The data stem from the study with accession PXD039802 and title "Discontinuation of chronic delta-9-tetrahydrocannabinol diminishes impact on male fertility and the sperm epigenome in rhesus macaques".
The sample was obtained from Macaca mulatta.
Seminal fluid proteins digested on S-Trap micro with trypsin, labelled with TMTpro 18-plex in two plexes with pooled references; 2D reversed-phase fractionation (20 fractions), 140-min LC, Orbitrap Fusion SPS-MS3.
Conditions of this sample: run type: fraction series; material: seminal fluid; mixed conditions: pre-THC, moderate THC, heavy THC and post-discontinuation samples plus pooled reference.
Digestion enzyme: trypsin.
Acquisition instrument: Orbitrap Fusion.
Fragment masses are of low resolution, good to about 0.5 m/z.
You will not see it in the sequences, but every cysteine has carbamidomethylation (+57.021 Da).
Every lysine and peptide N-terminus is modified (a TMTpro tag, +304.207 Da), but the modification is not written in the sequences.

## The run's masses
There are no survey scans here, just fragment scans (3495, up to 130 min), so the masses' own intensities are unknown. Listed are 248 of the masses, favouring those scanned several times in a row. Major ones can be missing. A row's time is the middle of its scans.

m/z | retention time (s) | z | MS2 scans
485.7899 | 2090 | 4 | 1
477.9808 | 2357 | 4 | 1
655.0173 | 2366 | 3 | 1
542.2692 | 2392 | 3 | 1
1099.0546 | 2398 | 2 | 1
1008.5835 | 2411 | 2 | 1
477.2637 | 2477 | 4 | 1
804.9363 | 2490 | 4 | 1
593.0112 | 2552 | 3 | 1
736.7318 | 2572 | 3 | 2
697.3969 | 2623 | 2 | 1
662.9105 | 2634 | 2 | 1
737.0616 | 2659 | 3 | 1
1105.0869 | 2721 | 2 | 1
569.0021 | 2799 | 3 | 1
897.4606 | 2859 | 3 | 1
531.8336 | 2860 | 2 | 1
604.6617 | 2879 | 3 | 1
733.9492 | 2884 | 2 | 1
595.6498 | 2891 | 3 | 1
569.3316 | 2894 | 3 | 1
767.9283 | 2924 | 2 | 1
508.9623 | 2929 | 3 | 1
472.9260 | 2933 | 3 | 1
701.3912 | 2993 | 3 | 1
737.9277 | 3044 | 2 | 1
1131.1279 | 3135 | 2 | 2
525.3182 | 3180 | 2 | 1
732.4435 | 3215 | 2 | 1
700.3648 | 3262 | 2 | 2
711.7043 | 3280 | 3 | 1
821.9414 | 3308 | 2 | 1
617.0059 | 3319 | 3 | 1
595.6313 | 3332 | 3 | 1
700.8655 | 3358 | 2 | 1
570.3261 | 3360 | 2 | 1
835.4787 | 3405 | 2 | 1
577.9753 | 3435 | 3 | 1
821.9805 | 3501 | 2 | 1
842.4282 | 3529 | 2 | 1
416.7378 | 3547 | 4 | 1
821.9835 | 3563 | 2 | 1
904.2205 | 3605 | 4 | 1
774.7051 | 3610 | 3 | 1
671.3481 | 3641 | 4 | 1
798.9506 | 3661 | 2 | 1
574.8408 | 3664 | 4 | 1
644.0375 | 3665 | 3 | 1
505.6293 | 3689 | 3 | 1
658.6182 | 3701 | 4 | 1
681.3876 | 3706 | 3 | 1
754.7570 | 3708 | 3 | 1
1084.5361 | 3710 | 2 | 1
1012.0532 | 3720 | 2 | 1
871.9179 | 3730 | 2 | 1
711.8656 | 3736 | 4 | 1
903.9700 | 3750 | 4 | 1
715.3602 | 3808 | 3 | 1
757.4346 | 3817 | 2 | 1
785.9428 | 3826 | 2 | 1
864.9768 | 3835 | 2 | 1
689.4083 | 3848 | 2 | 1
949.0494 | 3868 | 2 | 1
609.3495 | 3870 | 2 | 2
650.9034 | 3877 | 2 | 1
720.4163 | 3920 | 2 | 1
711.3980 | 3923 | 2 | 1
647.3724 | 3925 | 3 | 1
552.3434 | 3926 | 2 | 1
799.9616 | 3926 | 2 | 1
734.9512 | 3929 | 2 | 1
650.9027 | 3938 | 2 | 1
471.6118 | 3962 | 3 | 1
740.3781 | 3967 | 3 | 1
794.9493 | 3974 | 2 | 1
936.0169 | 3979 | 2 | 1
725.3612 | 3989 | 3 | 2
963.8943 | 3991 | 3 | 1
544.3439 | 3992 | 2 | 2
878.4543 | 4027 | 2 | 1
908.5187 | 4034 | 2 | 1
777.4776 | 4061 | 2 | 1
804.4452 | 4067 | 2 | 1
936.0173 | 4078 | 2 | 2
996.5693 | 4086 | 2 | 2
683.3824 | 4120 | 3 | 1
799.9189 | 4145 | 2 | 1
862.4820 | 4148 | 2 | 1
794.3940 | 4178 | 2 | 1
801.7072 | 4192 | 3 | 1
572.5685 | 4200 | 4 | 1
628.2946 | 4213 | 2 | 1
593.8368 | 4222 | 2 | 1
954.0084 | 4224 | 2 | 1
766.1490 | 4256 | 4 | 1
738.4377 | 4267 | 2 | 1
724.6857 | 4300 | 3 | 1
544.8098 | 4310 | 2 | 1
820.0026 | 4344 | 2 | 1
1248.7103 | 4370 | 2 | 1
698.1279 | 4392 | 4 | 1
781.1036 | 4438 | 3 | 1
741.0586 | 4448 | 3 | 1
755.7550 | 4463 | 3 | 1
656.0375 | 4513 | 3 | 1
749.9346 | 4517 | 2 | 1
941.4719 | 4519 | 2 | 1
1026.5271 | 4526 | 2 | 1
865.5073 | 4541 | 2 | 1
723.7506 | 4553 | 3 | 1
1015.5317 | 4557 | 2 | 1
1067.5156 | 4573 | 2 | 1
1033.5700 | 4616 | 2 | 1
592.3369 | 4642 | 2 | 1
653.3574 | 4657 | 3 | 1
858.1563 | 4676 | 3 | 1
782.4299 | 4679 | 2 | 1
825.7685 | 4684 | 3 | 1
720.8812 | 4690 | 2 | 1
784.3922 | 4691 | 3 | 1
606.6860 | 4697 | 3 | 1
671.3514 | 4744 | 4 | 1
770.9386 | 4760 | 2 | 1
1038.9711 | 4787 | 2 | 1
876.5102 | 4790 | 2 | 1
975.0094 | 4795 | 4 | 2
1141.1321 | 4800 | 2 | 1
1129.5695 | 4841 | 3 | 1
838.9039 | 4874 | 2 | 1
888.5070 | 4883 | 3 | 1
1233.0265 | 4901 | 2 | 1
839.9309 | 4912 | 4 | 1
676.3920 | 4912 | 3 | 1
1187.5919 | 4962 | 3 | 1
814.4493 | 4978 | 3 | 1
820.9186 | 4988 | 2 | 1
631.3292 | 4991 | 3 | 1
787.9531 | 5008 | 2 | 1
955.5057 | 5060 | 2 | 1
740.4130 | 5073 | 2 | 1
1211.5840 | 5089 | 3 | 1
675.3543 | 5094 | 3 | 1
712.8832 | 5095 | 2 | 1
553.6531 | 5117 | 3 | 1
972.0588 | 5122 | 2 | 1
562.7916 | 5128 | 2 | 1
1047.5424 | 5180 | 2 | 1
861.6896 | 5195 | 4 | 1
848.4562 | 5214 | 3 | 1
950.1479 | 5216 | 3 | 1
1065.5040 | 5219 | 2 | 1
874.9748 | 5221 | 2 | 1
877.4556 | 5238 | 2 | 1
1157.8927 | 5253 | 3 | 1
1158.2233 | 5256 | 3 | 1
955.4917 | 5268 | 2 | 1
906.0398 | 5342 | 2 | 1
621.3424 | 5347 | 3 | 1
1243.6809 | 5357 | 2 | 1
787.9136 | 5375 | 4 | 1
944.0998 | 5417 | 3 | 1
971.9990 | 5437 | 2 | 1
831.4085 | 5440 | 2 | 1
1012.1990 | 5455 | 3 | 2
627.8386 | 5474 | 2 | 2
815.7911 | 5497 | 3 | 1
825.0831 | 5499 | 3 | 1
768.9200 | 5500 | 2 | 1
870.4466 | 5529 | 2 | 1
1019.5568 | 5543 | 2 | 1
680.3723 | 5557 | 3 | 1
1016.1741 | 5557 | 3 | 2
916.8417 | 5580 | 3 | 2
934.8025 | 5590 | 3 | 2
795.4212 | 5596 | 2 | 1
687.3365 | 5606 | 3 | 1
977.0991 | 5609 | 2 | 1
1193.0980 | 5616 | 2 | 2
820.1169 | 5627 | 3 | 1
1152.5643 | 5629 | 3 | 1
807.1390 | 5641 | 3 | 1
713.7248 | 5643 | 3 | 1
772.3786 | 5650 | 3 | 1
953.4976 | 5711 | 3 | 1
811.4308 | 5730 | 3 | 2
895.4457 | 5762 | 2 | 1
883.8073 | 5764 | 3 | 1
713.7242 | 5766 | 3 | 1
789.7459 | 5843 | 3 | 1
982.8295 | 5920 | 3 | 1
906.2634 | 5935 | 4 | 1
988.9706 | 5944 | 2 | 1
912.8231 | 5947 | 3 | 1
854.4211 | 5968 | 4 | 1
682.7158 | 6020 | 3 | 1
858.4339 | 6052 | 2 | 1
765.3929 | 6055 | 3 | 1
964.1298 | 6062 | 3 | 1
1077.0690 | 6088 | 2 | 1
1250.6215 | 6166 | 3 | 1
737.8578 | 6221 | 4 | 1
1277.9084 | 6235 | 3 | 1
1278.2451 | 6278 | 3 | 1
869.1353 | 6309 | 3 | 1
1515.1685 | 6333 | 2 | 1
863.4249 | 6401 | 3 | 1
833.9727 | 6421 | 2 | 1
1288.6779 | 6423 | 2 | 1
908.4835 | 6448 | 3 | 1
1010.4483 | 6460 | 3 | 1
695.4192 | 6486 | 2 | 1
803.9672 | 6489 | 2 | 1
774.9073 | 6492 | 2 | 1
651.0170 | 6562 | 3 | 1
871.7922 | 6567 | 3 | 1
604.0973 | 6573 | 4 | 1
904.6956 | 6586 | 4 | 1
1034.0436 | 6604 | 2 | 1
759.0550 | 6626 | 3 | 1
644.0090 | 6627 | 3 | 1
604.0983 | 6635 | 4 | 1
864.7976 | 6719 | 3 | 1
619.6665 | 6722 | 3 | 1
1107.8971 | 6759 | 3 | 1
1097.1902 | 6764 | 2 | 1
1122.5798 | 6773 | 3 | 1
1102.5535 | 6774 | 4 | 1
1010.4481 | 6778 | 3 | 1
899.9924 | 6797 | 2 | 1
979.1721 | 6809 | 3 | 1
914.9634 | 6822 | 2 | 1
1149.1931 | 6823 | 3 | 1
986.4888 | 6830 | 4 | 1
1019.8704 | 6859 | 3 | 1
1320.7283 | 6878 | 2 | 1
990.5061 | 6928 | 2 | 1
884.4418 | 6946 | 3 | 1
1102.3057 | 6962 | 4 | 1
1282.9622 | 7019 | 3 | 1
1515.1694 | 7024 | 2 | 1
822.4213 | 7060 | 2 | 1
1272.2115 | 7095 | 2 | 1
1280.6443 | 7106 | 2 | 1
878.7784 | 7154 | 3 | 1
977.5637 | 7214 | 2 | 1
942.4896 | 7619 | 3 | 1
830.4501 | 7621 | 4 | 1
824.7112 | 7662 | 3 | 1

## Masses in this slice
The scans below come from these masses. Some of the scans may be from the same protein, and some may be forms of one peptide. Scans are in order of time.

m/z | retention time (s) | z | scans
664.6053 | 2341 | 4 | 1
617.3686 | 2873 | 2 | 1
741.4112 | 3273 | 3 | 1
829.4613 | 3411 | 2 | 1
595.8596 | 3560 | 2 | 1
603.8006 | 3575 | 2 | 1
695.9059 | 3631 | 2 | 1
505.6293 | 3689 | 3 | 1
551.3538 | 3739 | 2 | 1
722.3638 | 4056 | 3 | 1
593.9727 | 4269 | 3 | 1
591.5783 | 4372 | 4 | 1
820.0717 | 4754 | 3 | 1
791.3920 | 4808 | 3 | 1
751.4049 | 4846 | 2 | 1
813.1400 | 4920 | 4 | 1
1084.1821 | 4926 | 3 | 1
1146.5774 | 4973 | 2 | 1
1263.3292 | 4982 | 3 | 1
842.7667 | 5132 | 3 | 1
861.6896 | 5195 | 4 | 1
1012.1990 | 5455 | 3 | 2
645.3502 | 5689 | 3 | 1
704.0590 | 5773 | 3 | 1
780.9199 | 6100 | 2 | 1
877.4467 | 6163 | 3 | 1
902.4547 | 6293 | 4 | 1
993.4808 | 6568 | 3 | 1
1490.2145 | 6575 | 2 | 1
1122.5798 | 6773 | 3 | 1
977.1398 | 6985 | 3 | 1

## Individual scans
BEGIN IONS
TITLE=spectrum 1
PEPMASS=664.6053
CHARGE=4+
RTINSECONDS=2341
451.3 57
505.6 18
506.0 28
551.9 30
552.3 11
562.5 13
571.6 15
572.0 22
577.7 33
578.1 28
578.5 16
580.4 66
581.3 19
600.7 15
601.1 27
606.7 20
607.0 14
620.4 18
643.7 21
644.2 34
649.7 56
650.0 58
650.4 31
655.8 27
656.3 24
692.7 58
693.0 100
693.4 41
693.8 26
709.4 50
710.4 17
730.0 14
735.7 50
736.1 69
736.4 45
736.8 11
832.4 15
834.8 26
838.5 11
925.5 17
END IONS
Best candidate: KNNHHFQSESEEEK (0.99)
From: folate gamma-glutamyl hydrolase (GGH, F7E4X1)
Annotation:
- 451.3: y1
- 580.4: y2
- 709.4: y3
- 838.5: y4
- 925.5: y5
- 571.6: y7 2+
- 551.9: b4 2+
- 620.4: b5 2+
- 650.0: b11 3+
- 693.0: b12 3+
- 736.1: b13 3+
- 562.5: y2-H2O or y7-H2O 2+
- 581.3: y2 isotope
- 710.4: y3 isotope

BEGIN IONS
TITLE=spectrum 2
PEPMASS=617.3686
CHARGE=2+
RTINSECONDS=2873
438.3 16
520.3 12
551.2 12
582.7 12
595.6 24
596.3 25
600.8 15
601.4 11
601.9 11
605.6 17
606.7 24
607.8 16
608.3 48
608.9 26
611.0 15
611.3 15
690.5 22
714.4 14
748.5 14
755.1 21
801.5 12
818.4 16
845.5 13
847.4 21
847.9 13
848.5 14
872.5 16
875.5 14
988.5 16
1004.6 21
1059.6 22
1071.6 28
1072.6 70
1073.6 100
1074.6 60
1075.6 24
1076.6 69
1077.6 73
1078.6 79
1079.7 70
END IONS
Best candidate: GASGIQGLAR (0.90)
From: Calcyphosin (CAPS, A0A5F7ZLB5)
Annotation:
- 714.4: y7
- 801.5: y8
- 872.5: y9
- 520.3: b3
- 690.5: b5
- 818.4: b6
- 875.5: b7
- 988.5: b8
- 1059.6: b9
- 608.3: prec-H2O 2+

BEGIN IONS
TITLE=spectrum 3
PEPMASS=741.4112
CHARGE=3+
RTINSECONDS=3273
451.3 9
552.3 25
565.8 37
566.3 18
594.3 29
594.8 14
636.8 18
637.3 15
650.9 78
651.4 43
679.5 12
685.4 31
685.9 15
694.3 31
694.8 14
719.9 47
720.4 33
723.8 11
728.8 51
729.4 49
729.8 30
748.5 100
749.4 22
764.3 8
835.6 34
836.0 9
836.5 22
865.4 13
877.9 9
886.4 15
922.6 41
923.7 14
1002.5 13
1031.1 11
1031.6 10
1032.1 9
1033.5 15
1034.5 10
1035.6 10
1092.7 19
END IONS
Best candidate: unknown

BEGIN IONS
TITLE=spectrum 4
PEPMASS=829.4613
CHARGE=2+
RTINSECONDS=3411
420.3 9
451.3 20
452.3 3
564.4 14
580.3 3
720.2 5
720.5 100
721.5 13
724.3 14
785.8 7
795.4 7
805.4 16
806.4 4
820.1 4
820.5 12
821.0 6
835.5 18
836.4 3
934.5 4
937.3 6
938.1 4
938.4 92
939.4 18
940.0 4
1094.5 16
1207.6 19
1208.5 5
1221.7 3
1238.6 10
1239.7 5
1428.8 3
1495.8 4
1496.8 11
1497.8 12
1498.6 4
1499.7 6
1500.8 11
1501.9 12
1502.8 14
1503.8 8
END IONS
Best candidate: DCGSVDGVIK (0.99)
From: NPC intracellular cholesterol transporter 2 (EGK_18376, G7MYT1)
Annotation:
- 451.3: y1
- 564.4: y2
- 720.5: y4
- 835.5: y5
- 934.5: y6
- 1238.6: y9
- 420.3: b1
- 580.3: b2
- 724.3: b4
- 938.4: b6
- 1094.5: b8
- 1207.6: b9
- 1221.7: y9-NH3
- 805.4: b5-H2O
- 795.4: a5
- 820.5: prec-H2O 2+
- 452.3: y1 isotope
- 721.5: y4 isotope
- 836.4: y5 isotope
- 939.4: b6 isotope
- 1208.5: b9 isotope
- 1239.7: y9 isotope

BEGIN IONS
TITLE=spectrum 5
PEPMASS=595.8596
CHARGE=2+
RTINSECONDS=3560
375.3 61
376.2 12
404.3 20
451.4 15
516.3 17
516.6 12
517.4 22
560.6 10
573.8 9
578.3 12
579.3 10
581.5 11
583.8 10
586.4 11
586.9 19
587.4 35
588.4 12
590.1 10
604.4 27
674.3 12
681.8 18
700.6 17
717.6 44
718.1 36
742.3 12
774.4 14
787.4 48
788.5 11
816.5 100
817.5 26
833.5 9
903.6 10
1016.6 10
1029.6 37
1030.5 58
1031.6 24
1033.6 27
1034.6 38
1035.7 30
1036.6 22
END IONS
Best candidate: VLSPDSIR (0.99)
From: Thioredoxin domain-containing protein 3 (NME8, F6QHM5)
Annotation:
- 375.3: y3
- 587.4: y5
- 674.3: y6
- 787.4: y7
- 404.3: b1
- 517.4: b2
- 604.4: b3
- 816.5: b5
- 903.6: b6
- 1016.6: b7
- 586.4: b3-H2O
- 586.9: prec-H2O 2+
- 588.4: y5 isotope
- 788.5: y7 isotope
- 817.5: b5 isotope

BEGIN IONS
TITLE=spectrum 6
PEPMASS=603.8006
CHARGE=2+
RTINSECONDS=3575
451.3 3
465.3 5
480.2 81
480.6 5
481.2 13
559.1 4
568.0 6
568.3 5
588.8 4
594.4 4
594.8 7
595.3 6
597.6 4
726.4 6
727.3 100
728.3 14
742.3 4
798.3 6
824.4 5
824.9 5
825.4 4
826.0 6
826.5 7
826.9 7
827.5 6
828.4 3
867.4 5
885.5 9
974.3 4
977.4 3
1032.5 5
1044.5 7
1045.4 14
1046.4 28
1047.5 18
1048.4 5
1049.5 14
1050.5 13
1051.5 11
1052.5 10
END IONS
Best candidate: CFDASFR (0.99)
From: Ectonucleotide pyrophosphatase/phosphodiesterase family member 3 (ENPP3, F6TH66)
Annotation:
- 480.2: y4
- 742.3: y6
- 465.3: b1
- 727.3: b3
- 798.3: b4
- 885.5: b5
- 1032.5: b6
- 594.4: b2-H2O
- 867.4: b5-H2O
- 728.3: b3 isotope

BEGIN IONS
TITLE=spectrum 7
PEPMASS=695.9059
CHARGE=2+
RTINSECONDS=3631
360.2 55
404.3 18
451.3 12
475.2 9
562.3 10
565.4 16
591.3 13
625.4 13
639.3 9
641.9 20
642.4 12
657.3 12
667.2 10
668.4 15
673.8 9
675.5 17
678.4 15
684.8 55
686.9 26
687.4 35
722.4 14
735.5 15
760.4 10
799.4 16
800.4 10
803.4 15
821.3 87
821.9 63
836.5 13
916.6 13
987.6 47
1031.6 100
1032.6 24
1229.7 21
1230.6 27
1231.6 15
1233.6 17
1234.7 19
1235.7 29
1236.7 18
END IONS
Best candidate: VSAIQIDGAGR (0.99)
From: Torsin A interacting protein 2 (TOR1AIP2, F7CN35)
Annotation:
- 360.2: y4
- 475.2: y5
- 987.6: y10
- 404.3: b1
- 562.3: b3
- 675.5: b4
- 803.4: b5
- 916.6: b6
- 1031.6: b7
- 657.3: b4-H2O
- 686.9: prec-H2O 2+
- 1032.6: b7 isotope

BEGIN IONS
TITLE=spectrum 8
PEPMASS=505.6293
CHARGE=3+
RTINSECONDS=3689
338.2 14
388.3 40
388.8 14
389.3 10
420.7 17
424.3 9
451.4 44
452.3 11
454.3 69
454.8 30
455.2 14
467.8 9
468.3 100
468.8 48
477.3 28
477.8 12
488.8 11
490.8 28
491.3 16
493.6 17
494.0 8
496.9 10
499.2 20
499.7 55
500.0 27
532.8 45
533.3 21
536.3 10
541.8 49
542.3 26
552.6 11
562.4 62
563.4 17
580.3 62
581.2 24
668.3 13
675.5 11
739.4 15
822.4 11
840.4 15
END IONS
Best candidate: AEGLM[Oxidation]LEK (0.95)
From: Anoctamin (ANO3, A0A1D5QIZ7)
Annotation:
- 451.4: y1
- 580.3: y2
- 840.4: y4
- 420.7: y4 2+
- 562.4: b3
- 338.2: b4 2+
- 822.4: b5
- 468.3: b6 2+
- 532.8: b7 2+
- 477.3: y5 2+ or a2
- 675.5: b4 or y3-H2O
- 499.7: prec-H2O 3+
- 452.3: y1 isotope
- 563.4: b3 isotope
- 581.2: y2 isotope

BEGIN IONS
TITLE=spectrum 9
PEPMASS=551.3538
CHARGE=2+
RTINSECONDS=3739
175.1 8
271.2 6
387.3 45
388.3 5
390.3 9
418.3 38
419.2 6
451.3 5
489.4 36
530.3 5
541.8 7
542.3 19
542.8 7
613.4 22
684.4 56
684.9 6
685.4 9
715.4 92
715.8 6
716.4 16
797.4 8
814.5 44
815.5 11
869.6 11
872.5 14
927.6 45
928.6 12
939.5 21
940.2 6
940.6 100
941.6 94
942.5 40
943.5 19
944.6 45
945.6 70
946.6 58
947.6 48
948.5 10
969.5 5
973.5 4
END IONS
Best candidate: IAPEVLR (0.95)
From: Phosphoglycerate mutase (BPGM, I0FUG9)
Annotation:
- 175.1: y1
- 387.3: y3
- 613.4: y5
- 684.4: y6
- 418.3: b1
- 489.4: b2
- 715.4: b4
- 814.5: b5
- 927.6: b6
- 271.2: y2-NH3
- 797.4: b5-NH3
- 390.3: a1
- 542.3: prec-H2O 2+
- 388.3: y3 isotope
- 419.2: b1 isotope
- 815.5: b5 isotope
- 928.6: b6 isotope

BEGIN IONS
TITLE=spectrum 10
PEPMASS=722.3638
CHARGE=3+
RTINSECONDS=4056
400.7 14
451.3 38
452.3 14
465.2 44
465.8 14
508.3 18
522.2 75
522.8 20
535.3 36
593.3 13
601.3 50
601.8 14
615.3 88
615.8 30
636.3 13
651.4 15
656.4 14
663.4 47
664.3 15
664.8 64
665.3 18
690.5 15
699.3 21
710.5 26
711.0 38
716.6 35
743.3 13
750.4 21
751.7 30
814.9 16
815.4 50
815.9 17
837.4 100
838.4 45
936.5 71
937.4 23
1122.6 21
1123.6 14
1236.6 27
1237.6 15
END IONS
Best candidate: GSVDHENWVSNYNALR (0.99)
From: Soluble calcium-activated nucleotidase 1 (CANT1, A0A5F8ACC7)
Annotation:
- 636.3: y5
- 750.4: y6
- 837.4: y7
- 936.5: y8
- 1122.6: y9
- 1236.6: y10
- 751.7: y12 2+
- 663.4: b4
- 400.7: b5 2+
- 465.2: b6 2+
- 522.2: b7 2+
- 615.3: b8 2+
- 664.8: b9 2+
- 699.3: b10-H2O 2+
- 716.6: prec-H2O 3+
- 664.3: b4 isotope
- 838.4: y7 isotope
- 937.4: y8 isotope
- 1123.6: y9 isotope
- 1237.6: y10 isotope

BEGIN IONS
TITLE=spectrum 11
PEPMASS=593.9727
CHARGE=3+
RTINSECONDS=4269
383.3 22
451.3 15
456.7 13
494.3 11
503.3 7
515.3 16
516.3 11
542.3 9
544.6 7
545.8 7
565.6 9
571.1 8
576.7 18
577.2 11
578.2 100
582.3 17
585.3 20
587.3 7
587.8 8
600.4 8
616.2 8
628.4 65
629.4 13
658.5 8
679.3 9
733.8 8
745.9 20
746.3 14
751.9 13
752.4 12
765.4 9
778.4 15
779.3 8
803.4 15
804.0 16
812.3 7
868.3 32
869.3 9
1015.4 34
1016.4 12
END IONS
Best candidate: PLIHFGNDYEDR (0.99)
From: Major prion protein (PRNP, P67997)
Annotation:
- 582.3: y4
- 868.3: y7
- 1015.4: y8
- 576.7: y9 2+
- 515.3: b2
- 628.4: b3
- 765.4: b4
- 383.3: b4 2+
- 456.7: b5 2+
- 542.3: b7 2+
- 745.9: b10 2+
- 803.4: b11 2+
- 600.4: a3
- 629.4: b3 isotope
- 869.3: y7 isotope
- 1016.4: y8 isotope

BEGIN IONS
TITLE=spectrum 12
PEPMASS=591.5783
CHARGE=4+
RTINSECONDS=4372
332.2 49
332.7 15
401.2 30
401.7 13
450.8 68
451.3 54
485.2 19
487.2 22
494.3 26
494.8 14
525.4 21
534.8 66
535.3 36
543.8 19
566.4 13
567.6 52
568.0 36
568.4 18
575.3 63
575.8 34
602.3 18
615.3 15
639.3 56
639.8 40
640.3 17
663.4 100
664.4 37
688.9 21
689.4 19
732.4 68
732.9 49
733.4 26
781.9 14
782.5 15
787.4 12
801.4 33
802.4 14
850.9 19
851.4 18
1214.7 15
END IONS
Best candidate: none found

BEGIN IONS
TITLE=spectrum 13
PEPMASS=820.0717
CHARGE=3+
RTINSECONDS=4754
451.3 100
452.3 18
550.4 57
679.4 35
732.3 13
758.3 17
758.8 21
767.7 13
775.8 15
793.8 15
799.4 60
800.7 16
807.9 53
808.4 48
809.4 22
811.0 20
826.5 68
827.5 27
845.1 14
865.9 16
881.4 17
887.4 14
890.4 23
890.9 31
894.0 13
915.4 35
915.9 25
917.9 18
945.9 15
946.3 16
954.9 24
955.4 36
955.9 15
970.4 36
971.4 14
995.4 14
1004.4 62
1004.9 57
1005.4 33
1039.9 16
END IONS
Best candidate: GPCSTYGCGSDSVFEVK (0.90)
From: Phospholipid scramblase (EGK_12026, G7MJK5)
Annotation:
- 451.3: y1
- 550.4: y2
- 679.4: y3
- 826.5: y4
- 970.4: b6
- 890.4: b14 2+
- 955.4: b15 2+
- 1004.4: b16 2+
- 758.3: b12-H2O 2+
- 807.9: b13-H2O 2+
- 881.4: b14-H2O 2+
- 945.9: b15-H2O 2+
- 995.4: b16-H2O 2+
- 452.3: y1 isotope
- 827.5: y4 isotope
- 971.4: b6 isotope

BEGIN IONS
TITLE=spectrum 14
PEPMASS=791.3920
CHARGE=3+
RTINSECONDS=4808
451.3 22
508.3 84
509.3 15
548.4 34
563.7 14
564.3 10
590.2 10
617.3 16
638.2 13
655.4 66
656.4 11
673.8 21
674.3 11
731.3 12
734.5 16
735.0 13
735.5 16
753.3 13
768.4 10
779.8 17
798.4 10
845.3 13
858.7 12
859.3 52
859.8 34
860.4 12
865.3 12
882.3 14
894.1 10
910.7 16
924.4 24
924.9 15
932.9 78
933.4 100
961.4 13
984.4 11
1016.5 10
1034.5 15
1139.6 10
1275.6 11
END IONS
Best candidate: ADAGTYTCMAENQFGK (0.90)
From: Contactin 3 (CNTN3, F7HRQ9)
Annotation:
- 451.3: y1
- 508.3: y2
- 655.4: y3
- 984.4: b7
- 1275.6: b9
- 673.8: b10 2+
- 859.3: b13 2+
- 932.9: b14 2+
- 961.4: b15 2+
- 563.7: b8-H2O 2+
- 509.3: y2 isotope
- 656.4: y3 isotope

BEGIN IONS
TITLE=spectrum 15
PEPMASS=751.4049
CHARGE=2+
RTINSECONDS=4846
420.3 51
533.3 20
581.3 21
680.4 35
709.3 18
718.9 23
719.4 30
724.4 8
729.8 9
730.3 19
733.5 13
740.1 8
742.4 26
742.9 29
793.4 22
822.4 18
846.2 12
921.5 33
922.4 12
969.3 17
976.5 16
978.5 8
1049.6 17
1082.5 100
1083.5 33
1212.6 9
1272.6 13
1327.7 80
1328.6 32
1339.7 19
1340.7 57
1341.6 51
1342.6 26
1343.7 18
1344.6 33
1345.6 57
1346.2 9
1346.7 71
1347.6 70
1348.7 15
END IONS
Best candidate: DLFLQGAYDR (0.99)
From: Dipeptidyl peptidase 2 (DPP7, A0A5F7ZIN4)
Annotation:
- 581.3: y5
- 709.3: y6
- 822.4: y7
- 969.3: y8
- 1082.5: y9
- 420.3: b1
- 533.3: b2
- 680.4: b3
- 793.4: b4
- 921.5: b5
- 978.5: b6
- 1049.6: b7
- 1212.6: b8
- 1327.7: b9
- 742.4: prec-H2O 2+
- 922.4: b5 isotope
- 1083.5: y9 isotope
- 1328.6: b9 isotope

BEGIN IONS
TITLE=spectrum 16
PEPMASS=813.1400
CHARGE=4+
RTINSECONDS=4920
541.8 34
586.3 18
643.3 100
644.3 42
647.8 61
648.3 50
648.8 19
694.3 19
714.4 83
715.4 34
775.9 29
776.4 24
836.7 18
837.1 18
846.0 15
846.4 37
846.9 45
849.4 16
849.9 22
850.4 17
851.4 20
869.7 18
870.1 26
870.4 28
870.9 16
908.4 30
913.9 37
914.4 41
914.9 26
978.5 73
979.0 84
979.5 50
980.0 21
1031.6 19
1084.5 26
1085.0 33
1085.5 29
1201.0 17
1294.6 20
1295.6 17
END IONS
Best candidate: AERPSFYTMYFEEPDSSGHAGGPVSAR (0.90)
From: Ectonucleotide pyrophosphatase/phosphodiesterase family member 3 (ENPP3, F6TH66)
Annotation:
- 586.3: y6
- 643.3: y7
- 714.4: y8
- 851.4: y9
- 908.4: y10
- 541.8: y12 2+
- 1294.6: y14
- 647.8: y14 2+
- 850.4: y17 2+
- 694.3: b9 2+
- 775.9: b10 2+
- 849.4: b11 2+
- 914.4: b12 2+
- 978.5: b13 2+
- 1085.0: b15 2+
- 846.4: b19 3+
- 870.1: b20 3+
- 644.3: y7 isotope
- 715.4: y8 isotope
- 1295.6: y14 isotope

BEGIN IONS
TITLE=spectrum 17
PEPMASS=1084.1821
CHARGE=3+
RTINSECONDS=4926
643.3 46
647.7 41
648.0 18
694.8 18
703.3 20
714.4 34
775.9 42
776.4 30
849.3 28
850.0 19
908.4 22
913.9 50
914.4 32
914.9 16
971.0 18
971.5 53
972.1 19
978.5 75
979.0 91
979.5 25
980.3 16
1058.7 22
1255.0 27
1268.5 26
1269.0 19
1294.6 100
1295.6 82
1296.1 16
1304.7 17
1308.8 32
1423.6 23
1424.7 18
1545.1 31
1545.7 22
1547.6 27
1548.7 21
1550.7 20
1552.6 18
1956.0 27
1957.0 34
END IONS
Best candidate: AERPSFYTMYFEEPDSSGHAGGPVSAR at M+1 (0.90)
From: Ectonucleotide pyrophosphatase/phosphodiesterase family member 3 (ENPP3, F6TH66)
Annotation:
- 643.3: y7
- 714.4: y8
- 908.4: y10
- 1294.6: y14
- 647.7: y14 2+
- 1423.6: y15
- 1552.6: y16
- 694.8: b9 2+
- 1550.7: b10
- 775.9: b10 2+
- 849.3: b11 2+
- 913.9: b12 2+
- 1956.0: b13
- 978.5: b13 2+
- 1268.5: b19 2+
- 703.3: y15-H2O 2+
- 1295.6: y14 isotope
- 1424.7: y15 isotope
- 1957.0: b13 isotope

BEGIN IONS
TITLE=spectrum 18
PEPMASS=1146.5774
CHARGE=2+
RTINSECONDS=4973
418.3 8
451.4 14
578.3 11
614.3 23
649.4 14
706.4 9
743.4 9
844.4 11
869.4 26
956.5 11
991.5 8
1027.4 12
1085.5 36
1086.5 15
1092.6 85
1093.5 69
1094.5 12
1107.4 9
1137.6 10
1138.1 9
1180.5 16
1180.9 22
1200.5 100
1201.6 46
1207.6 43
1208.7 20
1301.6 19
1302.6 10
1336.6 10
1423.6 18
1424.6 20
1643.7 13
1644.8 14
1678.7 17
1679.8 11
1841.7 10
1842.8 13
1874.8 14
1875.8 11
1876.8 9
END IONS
Best candidate: LCAGYSEN[Deamidated]TFTEYK (0.99)
From: Vitamin D-binding protein (GC, F6WR51)
Annotation:
- 451.4: y1
- 614.3: y2
- 743.4: y3
- 844.4: y4
- 991.5: y5
- 1092.6: y6
- 1207.6: y7
- 1336.6: y8
- 1423.6: y9
- 1643.7: y11
- 1874.8: y13
- 418.3: b1
- 578.3: b2
- 649.4: b3
- 706.4: b4
- 869.4: b5
- 956.5: b6
- 1085.5: b7
- 1200.5: b8
- 1301.6: b9
- 1678.7: b12
- 1841.7: b13
- 1137.6: prec-H2O 2+
- 1086.5: b7 isotope
- 1093.5: y6 isotope
- 1201.6: b8 isotope
- 1208.7: y7 isotope
- 1302.6: b9 isotope
- 1644.8: y11 isotope
- 1679.8: b12 isotope
- 1842.8: b13 isotope
- 1875.8: y13 isotope

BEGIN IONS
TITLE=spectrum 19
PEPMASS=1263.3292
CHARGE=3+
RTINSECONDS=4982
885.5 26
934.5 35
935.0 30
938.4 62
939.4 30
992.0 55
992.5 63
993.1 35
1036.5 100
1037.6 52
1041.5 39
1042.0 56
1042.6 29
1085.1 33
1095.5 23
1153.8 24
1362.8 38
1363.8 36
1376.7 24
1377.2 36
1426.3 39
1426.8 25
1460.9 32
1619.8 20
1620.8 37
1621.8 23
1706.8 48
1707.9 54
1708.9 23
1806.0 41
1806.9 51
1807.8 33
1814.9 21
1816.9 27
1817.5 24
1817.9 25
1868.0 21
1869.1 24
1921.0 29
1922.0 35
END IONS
Best candidate: DCGSVDGVIKEVN[Deamidated]VSPCPTQPCQLSK (0.30)
From: NPC intracellular cholesterol transporter 2 (EGK_18376, G7MYT1), if the peptide is right
Annotation:
- 1036.5: y6
- 1362.8: y9
- 1619.8: y11
- 1706.8: y12
- 1806.0: y13
- 1921.0: y14
- 938.4: b6
- 1868.0: b12
- 934.5: b12 2+
- 992.5: b13 2+
- 1042.0: b14 2+
- 1085.1: b15 2+
- 1377.2: b20 2+
- 939.4: b6 isotope
- 1037.6: y6 isotope
- 1363.8: y9 isotope
- 1707.9: y12 isotope
- 1806.9: y13 isotope
- 1869.1: b12 isotope
- 1922.0: y14 isotope

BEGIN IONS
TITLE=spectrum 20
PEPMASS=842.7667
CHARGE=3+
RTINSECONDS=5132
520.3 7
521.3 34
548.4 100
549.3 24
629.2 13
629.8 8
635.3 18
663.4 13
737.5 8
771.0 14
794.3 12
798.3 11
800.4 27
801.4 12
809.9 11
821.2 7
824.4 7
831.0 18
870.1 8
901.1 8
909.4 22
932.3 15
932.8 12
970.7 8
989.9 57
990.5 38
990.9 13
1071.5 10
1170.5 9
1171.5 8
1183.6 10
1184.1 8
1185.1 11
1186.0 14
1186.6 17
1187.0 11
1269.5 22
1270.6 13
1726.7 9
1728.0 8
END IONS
Best candidate: ESGTDDFNVWTGLHDPK (0.99)
From: Rerating family member 1 alpha (LOC711810, F6SRA5)
Annotation:
- 548.4: y2
- 663.4: y3
- 800.4: y4
- 970.7: y6
- 1071.5: y7
- 629.2: y8 2+
- 809.9: y11 2+
- 521.3: b2
- 794.3: b5
- 909.4: b6
- 1170.5: b8
- 1269.5: b9
- 635.3: b9 2+
- 1726.7: b13
- 932.3: b14 2+
- 989.9: b15 2+
- 798.3: b12-H2O 2+
- 549.3: y2 isotope
- 801.4: y4 isotope
- 1171.5: b8 isotope
- 1270.6: b9 isotope

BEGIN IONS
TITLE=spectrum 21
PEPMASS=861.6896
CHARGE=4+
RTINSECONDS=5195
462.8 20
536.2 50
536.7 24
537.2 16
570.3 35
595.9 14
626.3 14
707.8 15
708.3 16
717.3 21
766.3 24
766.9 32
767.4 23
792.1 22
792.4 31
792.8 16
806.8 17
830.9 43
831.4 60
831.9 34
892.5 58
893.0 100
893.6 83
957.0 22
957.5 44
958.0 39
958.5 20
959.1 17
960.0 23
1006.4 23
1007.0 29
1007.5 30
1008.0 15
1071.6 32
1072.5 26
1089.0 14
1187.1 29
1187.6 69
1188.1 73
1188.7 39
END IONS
Best candidate: HQPQEFPTYVEPTNDEICEAFRK (0.90)
From: Vitamin D-binding protein (GC, F6WR51)
Annotation:
- 892.5: y12 2+
- 957.5: y13 2+
- 1007.0: y14 2+
- 1187.6: y17 2+
- 792.1: y17 3+
- 570.3: b2
- 462.8: b5 2+
- 1071.6: b6
- 536.2: b6 2+
- 717.3: b9 2+
- 766.9: b10 2+
- 831.4: b11 2+
- 1072.5: b6 isotope

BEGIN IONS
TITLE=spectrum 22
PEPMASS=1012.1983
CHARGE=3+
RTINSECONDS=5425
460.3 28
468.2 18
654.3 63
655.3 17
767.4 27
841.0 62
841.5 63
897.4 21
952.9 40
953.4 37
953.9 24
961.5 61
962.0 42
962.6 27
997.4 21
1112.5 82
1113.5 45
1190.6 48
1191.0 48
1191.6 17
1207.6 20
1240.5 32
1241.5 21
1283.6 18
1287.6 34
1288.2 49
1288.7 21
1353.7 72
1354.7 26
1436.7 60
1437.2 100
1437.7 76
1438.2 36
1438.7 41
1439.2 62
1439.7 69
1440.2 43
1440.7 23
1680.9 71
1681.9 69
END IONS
Best candidate: no reliable match

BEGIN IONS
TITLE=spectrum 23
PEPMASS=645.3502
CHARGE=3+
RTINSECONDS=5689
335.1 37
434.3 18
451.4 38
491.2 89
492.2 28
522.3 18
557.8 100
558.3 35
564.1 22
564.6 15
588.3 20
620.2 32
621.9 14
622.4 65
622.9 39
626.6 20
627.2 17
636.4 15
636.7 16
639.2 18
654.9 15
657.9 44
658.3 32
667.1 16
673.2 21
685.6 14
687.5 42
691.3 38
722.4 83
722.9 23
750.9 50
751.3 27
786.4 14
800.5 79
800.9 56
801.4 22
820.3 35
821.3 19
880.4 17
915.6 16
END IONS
Best candidate: LGLVLDQAEAEGVCR (0.99)
From: Calcyphosin (CAPS, A0A5F7ZLB5)
Annotation:
- 335.1: y2
- 434.3: y3
- 491.2: y4
- 620.2: y5
- 691.3: y6
- 820.3: y7
- 588.3: b3
- 687.5: b4
- 915.6: b6
- 522.3: b7 2+
- 557.8: b8 2+
- 622.4: b9 2+
- 657.9: b10 2+
- 722.4: b11 2+
- 750.9: b12 2+
- 800.9: b13 2+
- 880.4: b14 2+
- 492.2: y4 isotope
- 821.3: y7 isotope

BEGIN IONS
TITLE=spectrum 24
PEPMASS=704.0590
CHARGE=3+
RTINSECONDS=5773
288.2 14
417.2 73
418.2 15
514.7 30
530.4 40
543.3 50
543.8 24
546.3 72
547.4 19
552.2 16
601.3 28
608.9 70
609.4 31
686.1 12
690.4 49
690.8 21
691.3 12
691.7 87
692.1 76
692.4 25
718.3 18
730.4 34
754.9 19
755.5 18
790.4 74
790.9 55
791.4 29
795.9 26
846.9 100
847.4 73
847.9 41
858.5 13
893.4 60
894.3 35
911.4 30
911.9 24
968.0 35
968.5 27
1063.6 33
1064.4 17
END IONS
Best candidate: not identified

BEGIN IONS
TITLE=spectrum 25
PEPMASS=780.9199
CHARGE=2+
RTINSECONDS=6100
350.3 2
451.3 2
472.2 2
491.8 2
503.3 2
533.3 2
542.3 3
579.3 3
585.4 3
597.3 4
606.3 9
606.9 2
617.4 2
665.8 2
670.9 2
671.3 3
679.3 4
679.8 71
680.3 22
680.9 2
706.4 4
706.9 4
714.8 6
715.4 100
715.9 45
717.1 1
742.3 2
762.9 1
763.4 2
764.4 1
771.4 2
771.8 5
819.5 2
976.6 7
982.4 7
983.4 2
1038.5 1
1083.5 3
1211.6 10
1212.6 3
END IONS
Best candidate: VVNSDYTQFAL (0.90)
From: Epididymal-specific lipocalin-12 (LCN12, F7EEW4)
Annotation:
- 350.3: y3
- 579.3: y5
- 819.5: b5
- 982.4: b6
- 1083.5: b7
- 1211.6: b8
- 771.8: prec-H2O 2+
- 983.4: b6 isotope
- 1212.6: b8 isotope

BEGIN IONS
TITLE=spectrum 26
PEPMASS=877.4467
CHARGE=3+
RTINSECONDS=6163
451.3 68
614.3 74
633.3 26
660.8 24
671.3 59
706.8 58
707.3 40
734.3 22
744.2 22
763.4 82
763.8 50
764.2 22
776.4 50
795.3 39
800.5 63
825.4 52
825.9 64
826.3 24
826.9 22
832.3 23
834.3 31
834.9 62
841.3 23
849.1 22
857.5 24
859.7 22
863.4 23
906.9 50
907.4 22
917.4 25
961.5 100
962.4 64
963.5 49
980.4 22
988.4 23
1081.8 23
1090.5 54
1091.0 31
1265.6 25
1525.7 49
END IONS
Best candidate: TTNTDGEIEFISSMEGYK (0.90)
From: folate gamma-glutamyl hydrolase (GGH, F7E4X1)
Annotation:
- 451.3: y1
- 614.3: y2
- 671.3: y3
- 800.5: y4
- 1265.6: b9
- 633.3: b9 2+
- 706.8: b10 2+
- 1525.7: b11
- 763.4: b11 2+
- 980.4: b15 2+
- 1090.5: b17 2+
- 841.3: b13-H2O 2+
- 906.9: b14-H2O 2+

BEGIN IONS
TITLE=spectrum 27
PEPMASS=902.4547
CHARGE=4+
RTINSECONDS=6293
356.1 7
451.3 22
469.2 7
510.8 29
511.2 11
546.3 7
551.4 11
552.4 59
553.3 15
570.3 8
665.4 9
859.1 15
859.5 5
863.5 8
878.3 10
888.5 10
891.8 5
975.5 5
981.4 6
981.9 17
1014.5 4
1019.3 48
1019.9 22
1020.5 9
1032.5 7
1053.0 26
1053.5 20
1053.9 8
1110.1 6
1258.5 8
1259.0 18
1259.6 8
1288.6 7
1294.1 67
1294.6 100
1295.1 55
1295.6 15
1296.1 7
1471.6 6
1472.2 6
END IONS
Best candidate: N[Deamidated]GVNVVSGPIFDYNYDGHFDAPEEITK (0.75); else NGVN[Deamidated]VVSGPIFDYNYDGHFDAPEEITK (0.05)
From: Ectonucleotide pyrophosphatase/phosphodiesterase family member 3 (ENPP3, F6TH66)
Annotation under the best match:
- 451.3: y1
- 552.4: y2
- 665.4: y3
- 510.8: y6 2+
- 546.3: y7 2+
- 1288.6: y19 2+
- 859.1: y19 3+
- 878.3: y20 3+
- 888.5: b6
- 975.5: b7
- 1032.5: b8
- 1259.0: b20 2+
- 1294.6: b21 2+
- 1471.6: b24 2+
- 1014.5: b8-H2O
- 553.3: y2 isotope

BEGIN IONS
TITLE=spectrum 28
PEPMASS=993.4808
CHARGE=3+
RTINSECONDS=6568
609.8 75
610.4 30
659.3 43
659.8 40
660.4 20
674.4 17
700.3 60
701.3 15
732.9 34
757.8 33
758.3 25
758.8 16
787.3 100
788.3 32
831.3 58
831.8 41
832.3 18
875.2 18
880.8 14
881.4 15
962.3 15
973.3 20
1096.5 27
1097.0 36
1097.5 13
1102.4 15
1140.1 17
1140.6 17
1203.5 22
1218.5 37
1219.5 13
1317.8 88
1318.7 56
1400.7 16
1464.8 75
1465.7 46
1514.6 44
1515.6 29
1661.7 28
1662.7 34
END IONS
Best candidate: AQGLSDDNIVFPDVTEWSPHTSVC (0.90)
From: Epididymal-specific lipocalin-12 (LCN12, F7EEW4)
Annotation:
- 700.3: y6
- 787.3: y7
- 973.3: y8
- 1102.4: y9
- 1203.5: y10
- 1514.6: y13
- 757.8: y13 2+
- 1661.7: y14
- 831.3: y14 2+
- 881.4: y15 2+
- 674.4: b4
- 1218.5: b9
- 1317.8: b10
- 659.3: b10 2+
- 1464.8: b11
- 1097.0: b17 2+
- 1140.1: b18 2+
- 1400.7: b23 2+
- 701.3: y6 isotope
- 788.3: y7 isotope
- 1219.5: b9 isotope
- 1318.7: b10 isotope
- 1465.7: b11 isotope
- 1515.6: y13 isotope
- 1662.7: y14 isotope

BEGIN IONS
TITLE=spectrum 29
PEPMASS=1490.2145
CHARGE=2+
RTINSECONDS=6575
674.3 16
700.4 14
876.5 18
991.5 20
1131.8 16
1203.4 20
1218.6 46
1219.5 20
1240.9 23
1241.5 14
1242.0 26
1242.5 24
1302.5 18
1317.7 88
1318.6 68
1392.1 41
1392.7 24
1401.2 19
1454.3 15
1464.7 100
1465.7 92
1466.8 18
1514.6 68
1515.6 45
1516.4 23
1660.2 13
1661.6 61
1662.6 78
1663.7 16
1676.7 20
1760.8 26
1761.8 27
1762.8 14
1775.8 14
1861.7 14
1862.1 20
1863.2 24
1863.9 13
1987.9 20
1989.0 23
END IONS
Best candidate: AQGLSDDNIVFPDVTEWSPHTSVC at M+1 (0.90)
From: Epididymal-specific lipocalin-12 (LCN12, F7EEW4)
Annotation:
- 1203.4: y10
- 1302.5: y11
- 1514.6: y13
- 1661.6: y14
- 1760.8: y15
- 1987.9: y17
- 674.3: b4
- 876.5: b6
- 991.5: b7
- 1218.6: b9
- 1317.7: b10
- 1464.7: b11
- 1676.7: b13
- 1775.8: b14
- 700.4: y6 or y12-H2O 2+
- 1219.5: b9 isotope
- 1318.6: b10 isotope
- 1465.7: b11 isotope
- 1515.6: y13 isotope
- 1662.6: y14 isotope
- 1761.8: y15 isotope
- 1989.0: y17 isotope

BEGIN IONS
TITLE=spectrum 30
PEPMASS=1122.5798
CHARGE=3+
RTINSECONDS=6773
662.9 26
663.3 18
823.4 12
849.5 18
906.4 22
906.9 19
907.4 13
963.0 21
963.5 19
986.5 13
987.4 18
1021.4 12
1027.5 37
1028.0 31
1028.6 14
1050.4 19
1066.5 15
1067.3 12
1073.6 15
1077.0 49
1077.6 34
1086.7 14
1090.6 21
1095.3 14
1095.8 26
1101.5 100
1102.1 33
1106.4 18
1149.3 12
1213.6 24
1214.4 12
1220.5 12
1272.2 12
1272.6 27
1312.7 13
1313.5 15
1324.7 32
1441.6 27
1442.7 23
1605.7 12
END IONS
Best candidate: EKTEVEPFENIEVYNLM[Oxidation]CDLLR (0.90)
From: Ectonucleotide pyrophosphatase/phosphodiesterase family member 3 (ENPP3, F6TH66)
Annotation:
- 823.4: y6
- 1050.4: y8
- 1213.6: y9
- 1312.7: y10
- 1441.6: y11
- 1021.4: y16 2+
- 1324.7: b6
- 662.9: b6 2+
- 906.4: b10 2+
- 963.0: b11 2+
- 1027.5: b12 2+
- 1077.0: b13 2+
- 1272.6: b16 2+
- 849.5: b9 2+ or b2-NH3
- 1442.7: y11 isotope

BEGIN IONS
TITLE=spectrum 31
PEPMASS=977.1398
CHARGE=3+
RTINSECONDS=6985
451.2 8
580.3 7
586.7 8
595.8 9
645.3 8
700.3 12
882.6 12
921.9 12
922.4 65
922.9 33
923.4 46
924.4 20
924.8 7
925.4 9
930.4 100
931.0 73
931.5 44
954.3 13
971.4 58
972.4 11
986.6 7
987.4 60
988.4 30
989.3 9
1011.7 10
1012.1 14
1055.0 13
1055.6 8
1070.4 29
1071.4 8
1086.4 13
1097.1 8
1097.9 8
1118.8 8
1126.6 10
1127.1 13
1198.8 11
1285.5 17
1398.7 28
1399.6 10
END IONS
Best candidate: TSDSQYDALIM[Oxidation]SNLVPMYEEFR (0.80); else TSDSQYDALIMSNLVPM[Oxidation]YEEFR (0.05)
From: Ectonucleotide pyrophosphatase/phosphodiesterase family member 3 (ENPP3, F6TH66)
Annotation under the best match:
- 451.2: y3
- 971.4: y7
- 1070.4: y8
- 986.6: b6
- 586.7: b8 2+
- 1285.5: b9
- 1398.7: b10
- 930.4: b14 2+
- 954.3: y7-NH3
- 1071.4: y8 isotope
- 1399.6: b10 isotope

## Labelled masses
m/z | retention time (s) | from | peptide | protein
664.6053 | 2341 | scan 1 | KNNHHFQSESEEEK | GGH
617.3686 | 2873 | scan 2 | GASGIQGLAR | CAPS
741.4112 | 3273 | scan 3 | unassigned | -
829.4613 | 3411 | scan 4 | DCGSVDGVIK | NPC intracellular cholesterol transporter 2 (G7MYT1)
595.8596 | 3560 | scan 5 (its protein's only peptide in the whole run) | VLSPDSIR | NME8 (rests on one peptide)
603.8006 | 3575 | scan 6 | CFDASFR | ENPP3
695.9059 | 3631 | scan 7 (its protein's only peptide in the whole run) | VSAIQIDGAGR | TOR1AIP2 (rests on one peptide)
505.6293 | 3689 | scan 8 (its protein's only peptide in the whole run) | AEGLM[Oxidation]LEK | ANO3 (rests on one peptide)
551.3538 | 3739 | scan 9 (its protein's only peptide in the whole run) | IAPEVLR | BPGM (rests on one peptide)
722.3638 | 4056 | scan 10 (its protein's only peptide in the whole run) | GSVDHENWVSNYNALR | CANT1 (rests on one peptide)
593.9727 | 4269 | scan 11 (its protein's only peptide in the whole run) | PLIHFGNDYEDR | PRNP (rests on one peptide)
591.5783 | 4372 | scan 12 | unassigned | -
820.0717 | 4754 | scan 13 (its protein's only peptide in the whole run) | GPCSTYGCGSDSVFEVK | Phospholipid scramblase (G7MJK5) (rests on one peptide)
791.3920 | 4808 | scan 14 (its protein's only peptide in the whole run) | ADAGTYTCMAENQFGK | CNTN3 (rests on one peptide)
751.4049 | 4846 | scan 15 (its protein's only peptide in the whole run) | DLFLQGAYDR | DPP7 (rests on one peptide)
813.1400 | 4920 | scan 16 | AERPSFYTMYFEEPDSSGHAGGPVSAR | ENPP3
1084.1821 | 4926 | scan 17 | AERPSFYTMYFEEPDSSGHAGGPVSAR at M+1 | ENPP3
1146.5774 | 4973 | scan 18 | LCAGYSEN[Deamidated]TFTEYK | Vitamin D-binding protein (F6WR51)
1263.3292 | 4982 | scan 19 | DCGSVDGVIKEVN[Deamidated]VSPCPTQPCQLSK (only a guess) | NPC intracellular cholesterol transporter 2 (G7MYT1), if the peptide is right
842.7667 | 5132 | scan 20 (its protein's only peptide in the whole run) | ESGTDDFNVWTGLHDPK | Rerating family member 1 alpha (F6SRA5) (rests on one peptide)
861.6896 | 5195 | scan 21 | HQPQEFPTYVEPTNDEICEAFRK | Vitamin D-binding protein (F6WR51)
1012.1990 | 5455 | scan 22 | unassigned | -
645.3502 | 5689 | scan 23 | LGLVLDQAEAEGVCR | CAPS
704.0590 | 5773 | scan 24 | unassigned | -
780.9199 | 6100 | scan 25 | VVNSDYTQFAL | LCN12
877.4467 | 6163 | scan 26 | TTNTDGEIEFISSMEGYK | GGH
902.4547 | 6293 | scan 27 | N[Deamidated]GVNVVSGPIFDYNYDGHFDAPEEITK (site uncertain) | ENPP3
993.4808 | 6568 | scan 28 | AQGLSDDNIVFPDVTEWSPHTSVC | LCN12
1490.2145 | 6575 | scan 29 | AQGLSDDNIVFPDVTEWSPHTSVC at M+1 | LCN12
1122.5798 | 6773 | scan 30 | EKTEVEPFENIEVYNLM[Oxidation]CDLLR | ENPP3
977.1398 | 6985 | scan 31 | TSDSQYDALIM[Oxidation]SNLVPMYEEFR (site uncertain) | ENPP3

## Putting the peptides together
- Scans 1 and 26: 2 peptides of folate gamma-glutamyl hydrolase (GGH, F7E4X1). These scans cover residues 218-235 and 281-294 of its 318 residues.
- Scans 2 and 23: 2 peptides of Calcyphosin (CAPS, A0A5F7ZLB5). These scans cover residues 134-143 and 168-182 of its 304 residues.
- Scans 6, 16, 17, 27, 30 and 31: 5 peptides of Ectonucleotide pyrophosphatase/phosphodiesterase family member 3 (ENPP3, F6TH66). These scans cover residues 58-64, 311-337, 504-525, 700-721 and 740-766 of its 874 residues.
- Scans 18 and 21: 2 peptides of Vitamin D-binding protein (GC, F6WR51). These scans cover residues 144-166 and 422-435 of its 509 residues.
- Scans 25, 28 and 29: 2 peptides of Epididymal-specific lipocalin-12 (LCN12, F7EEW4). These scans cover residues 121-131 and 169-192 of its 192 residues.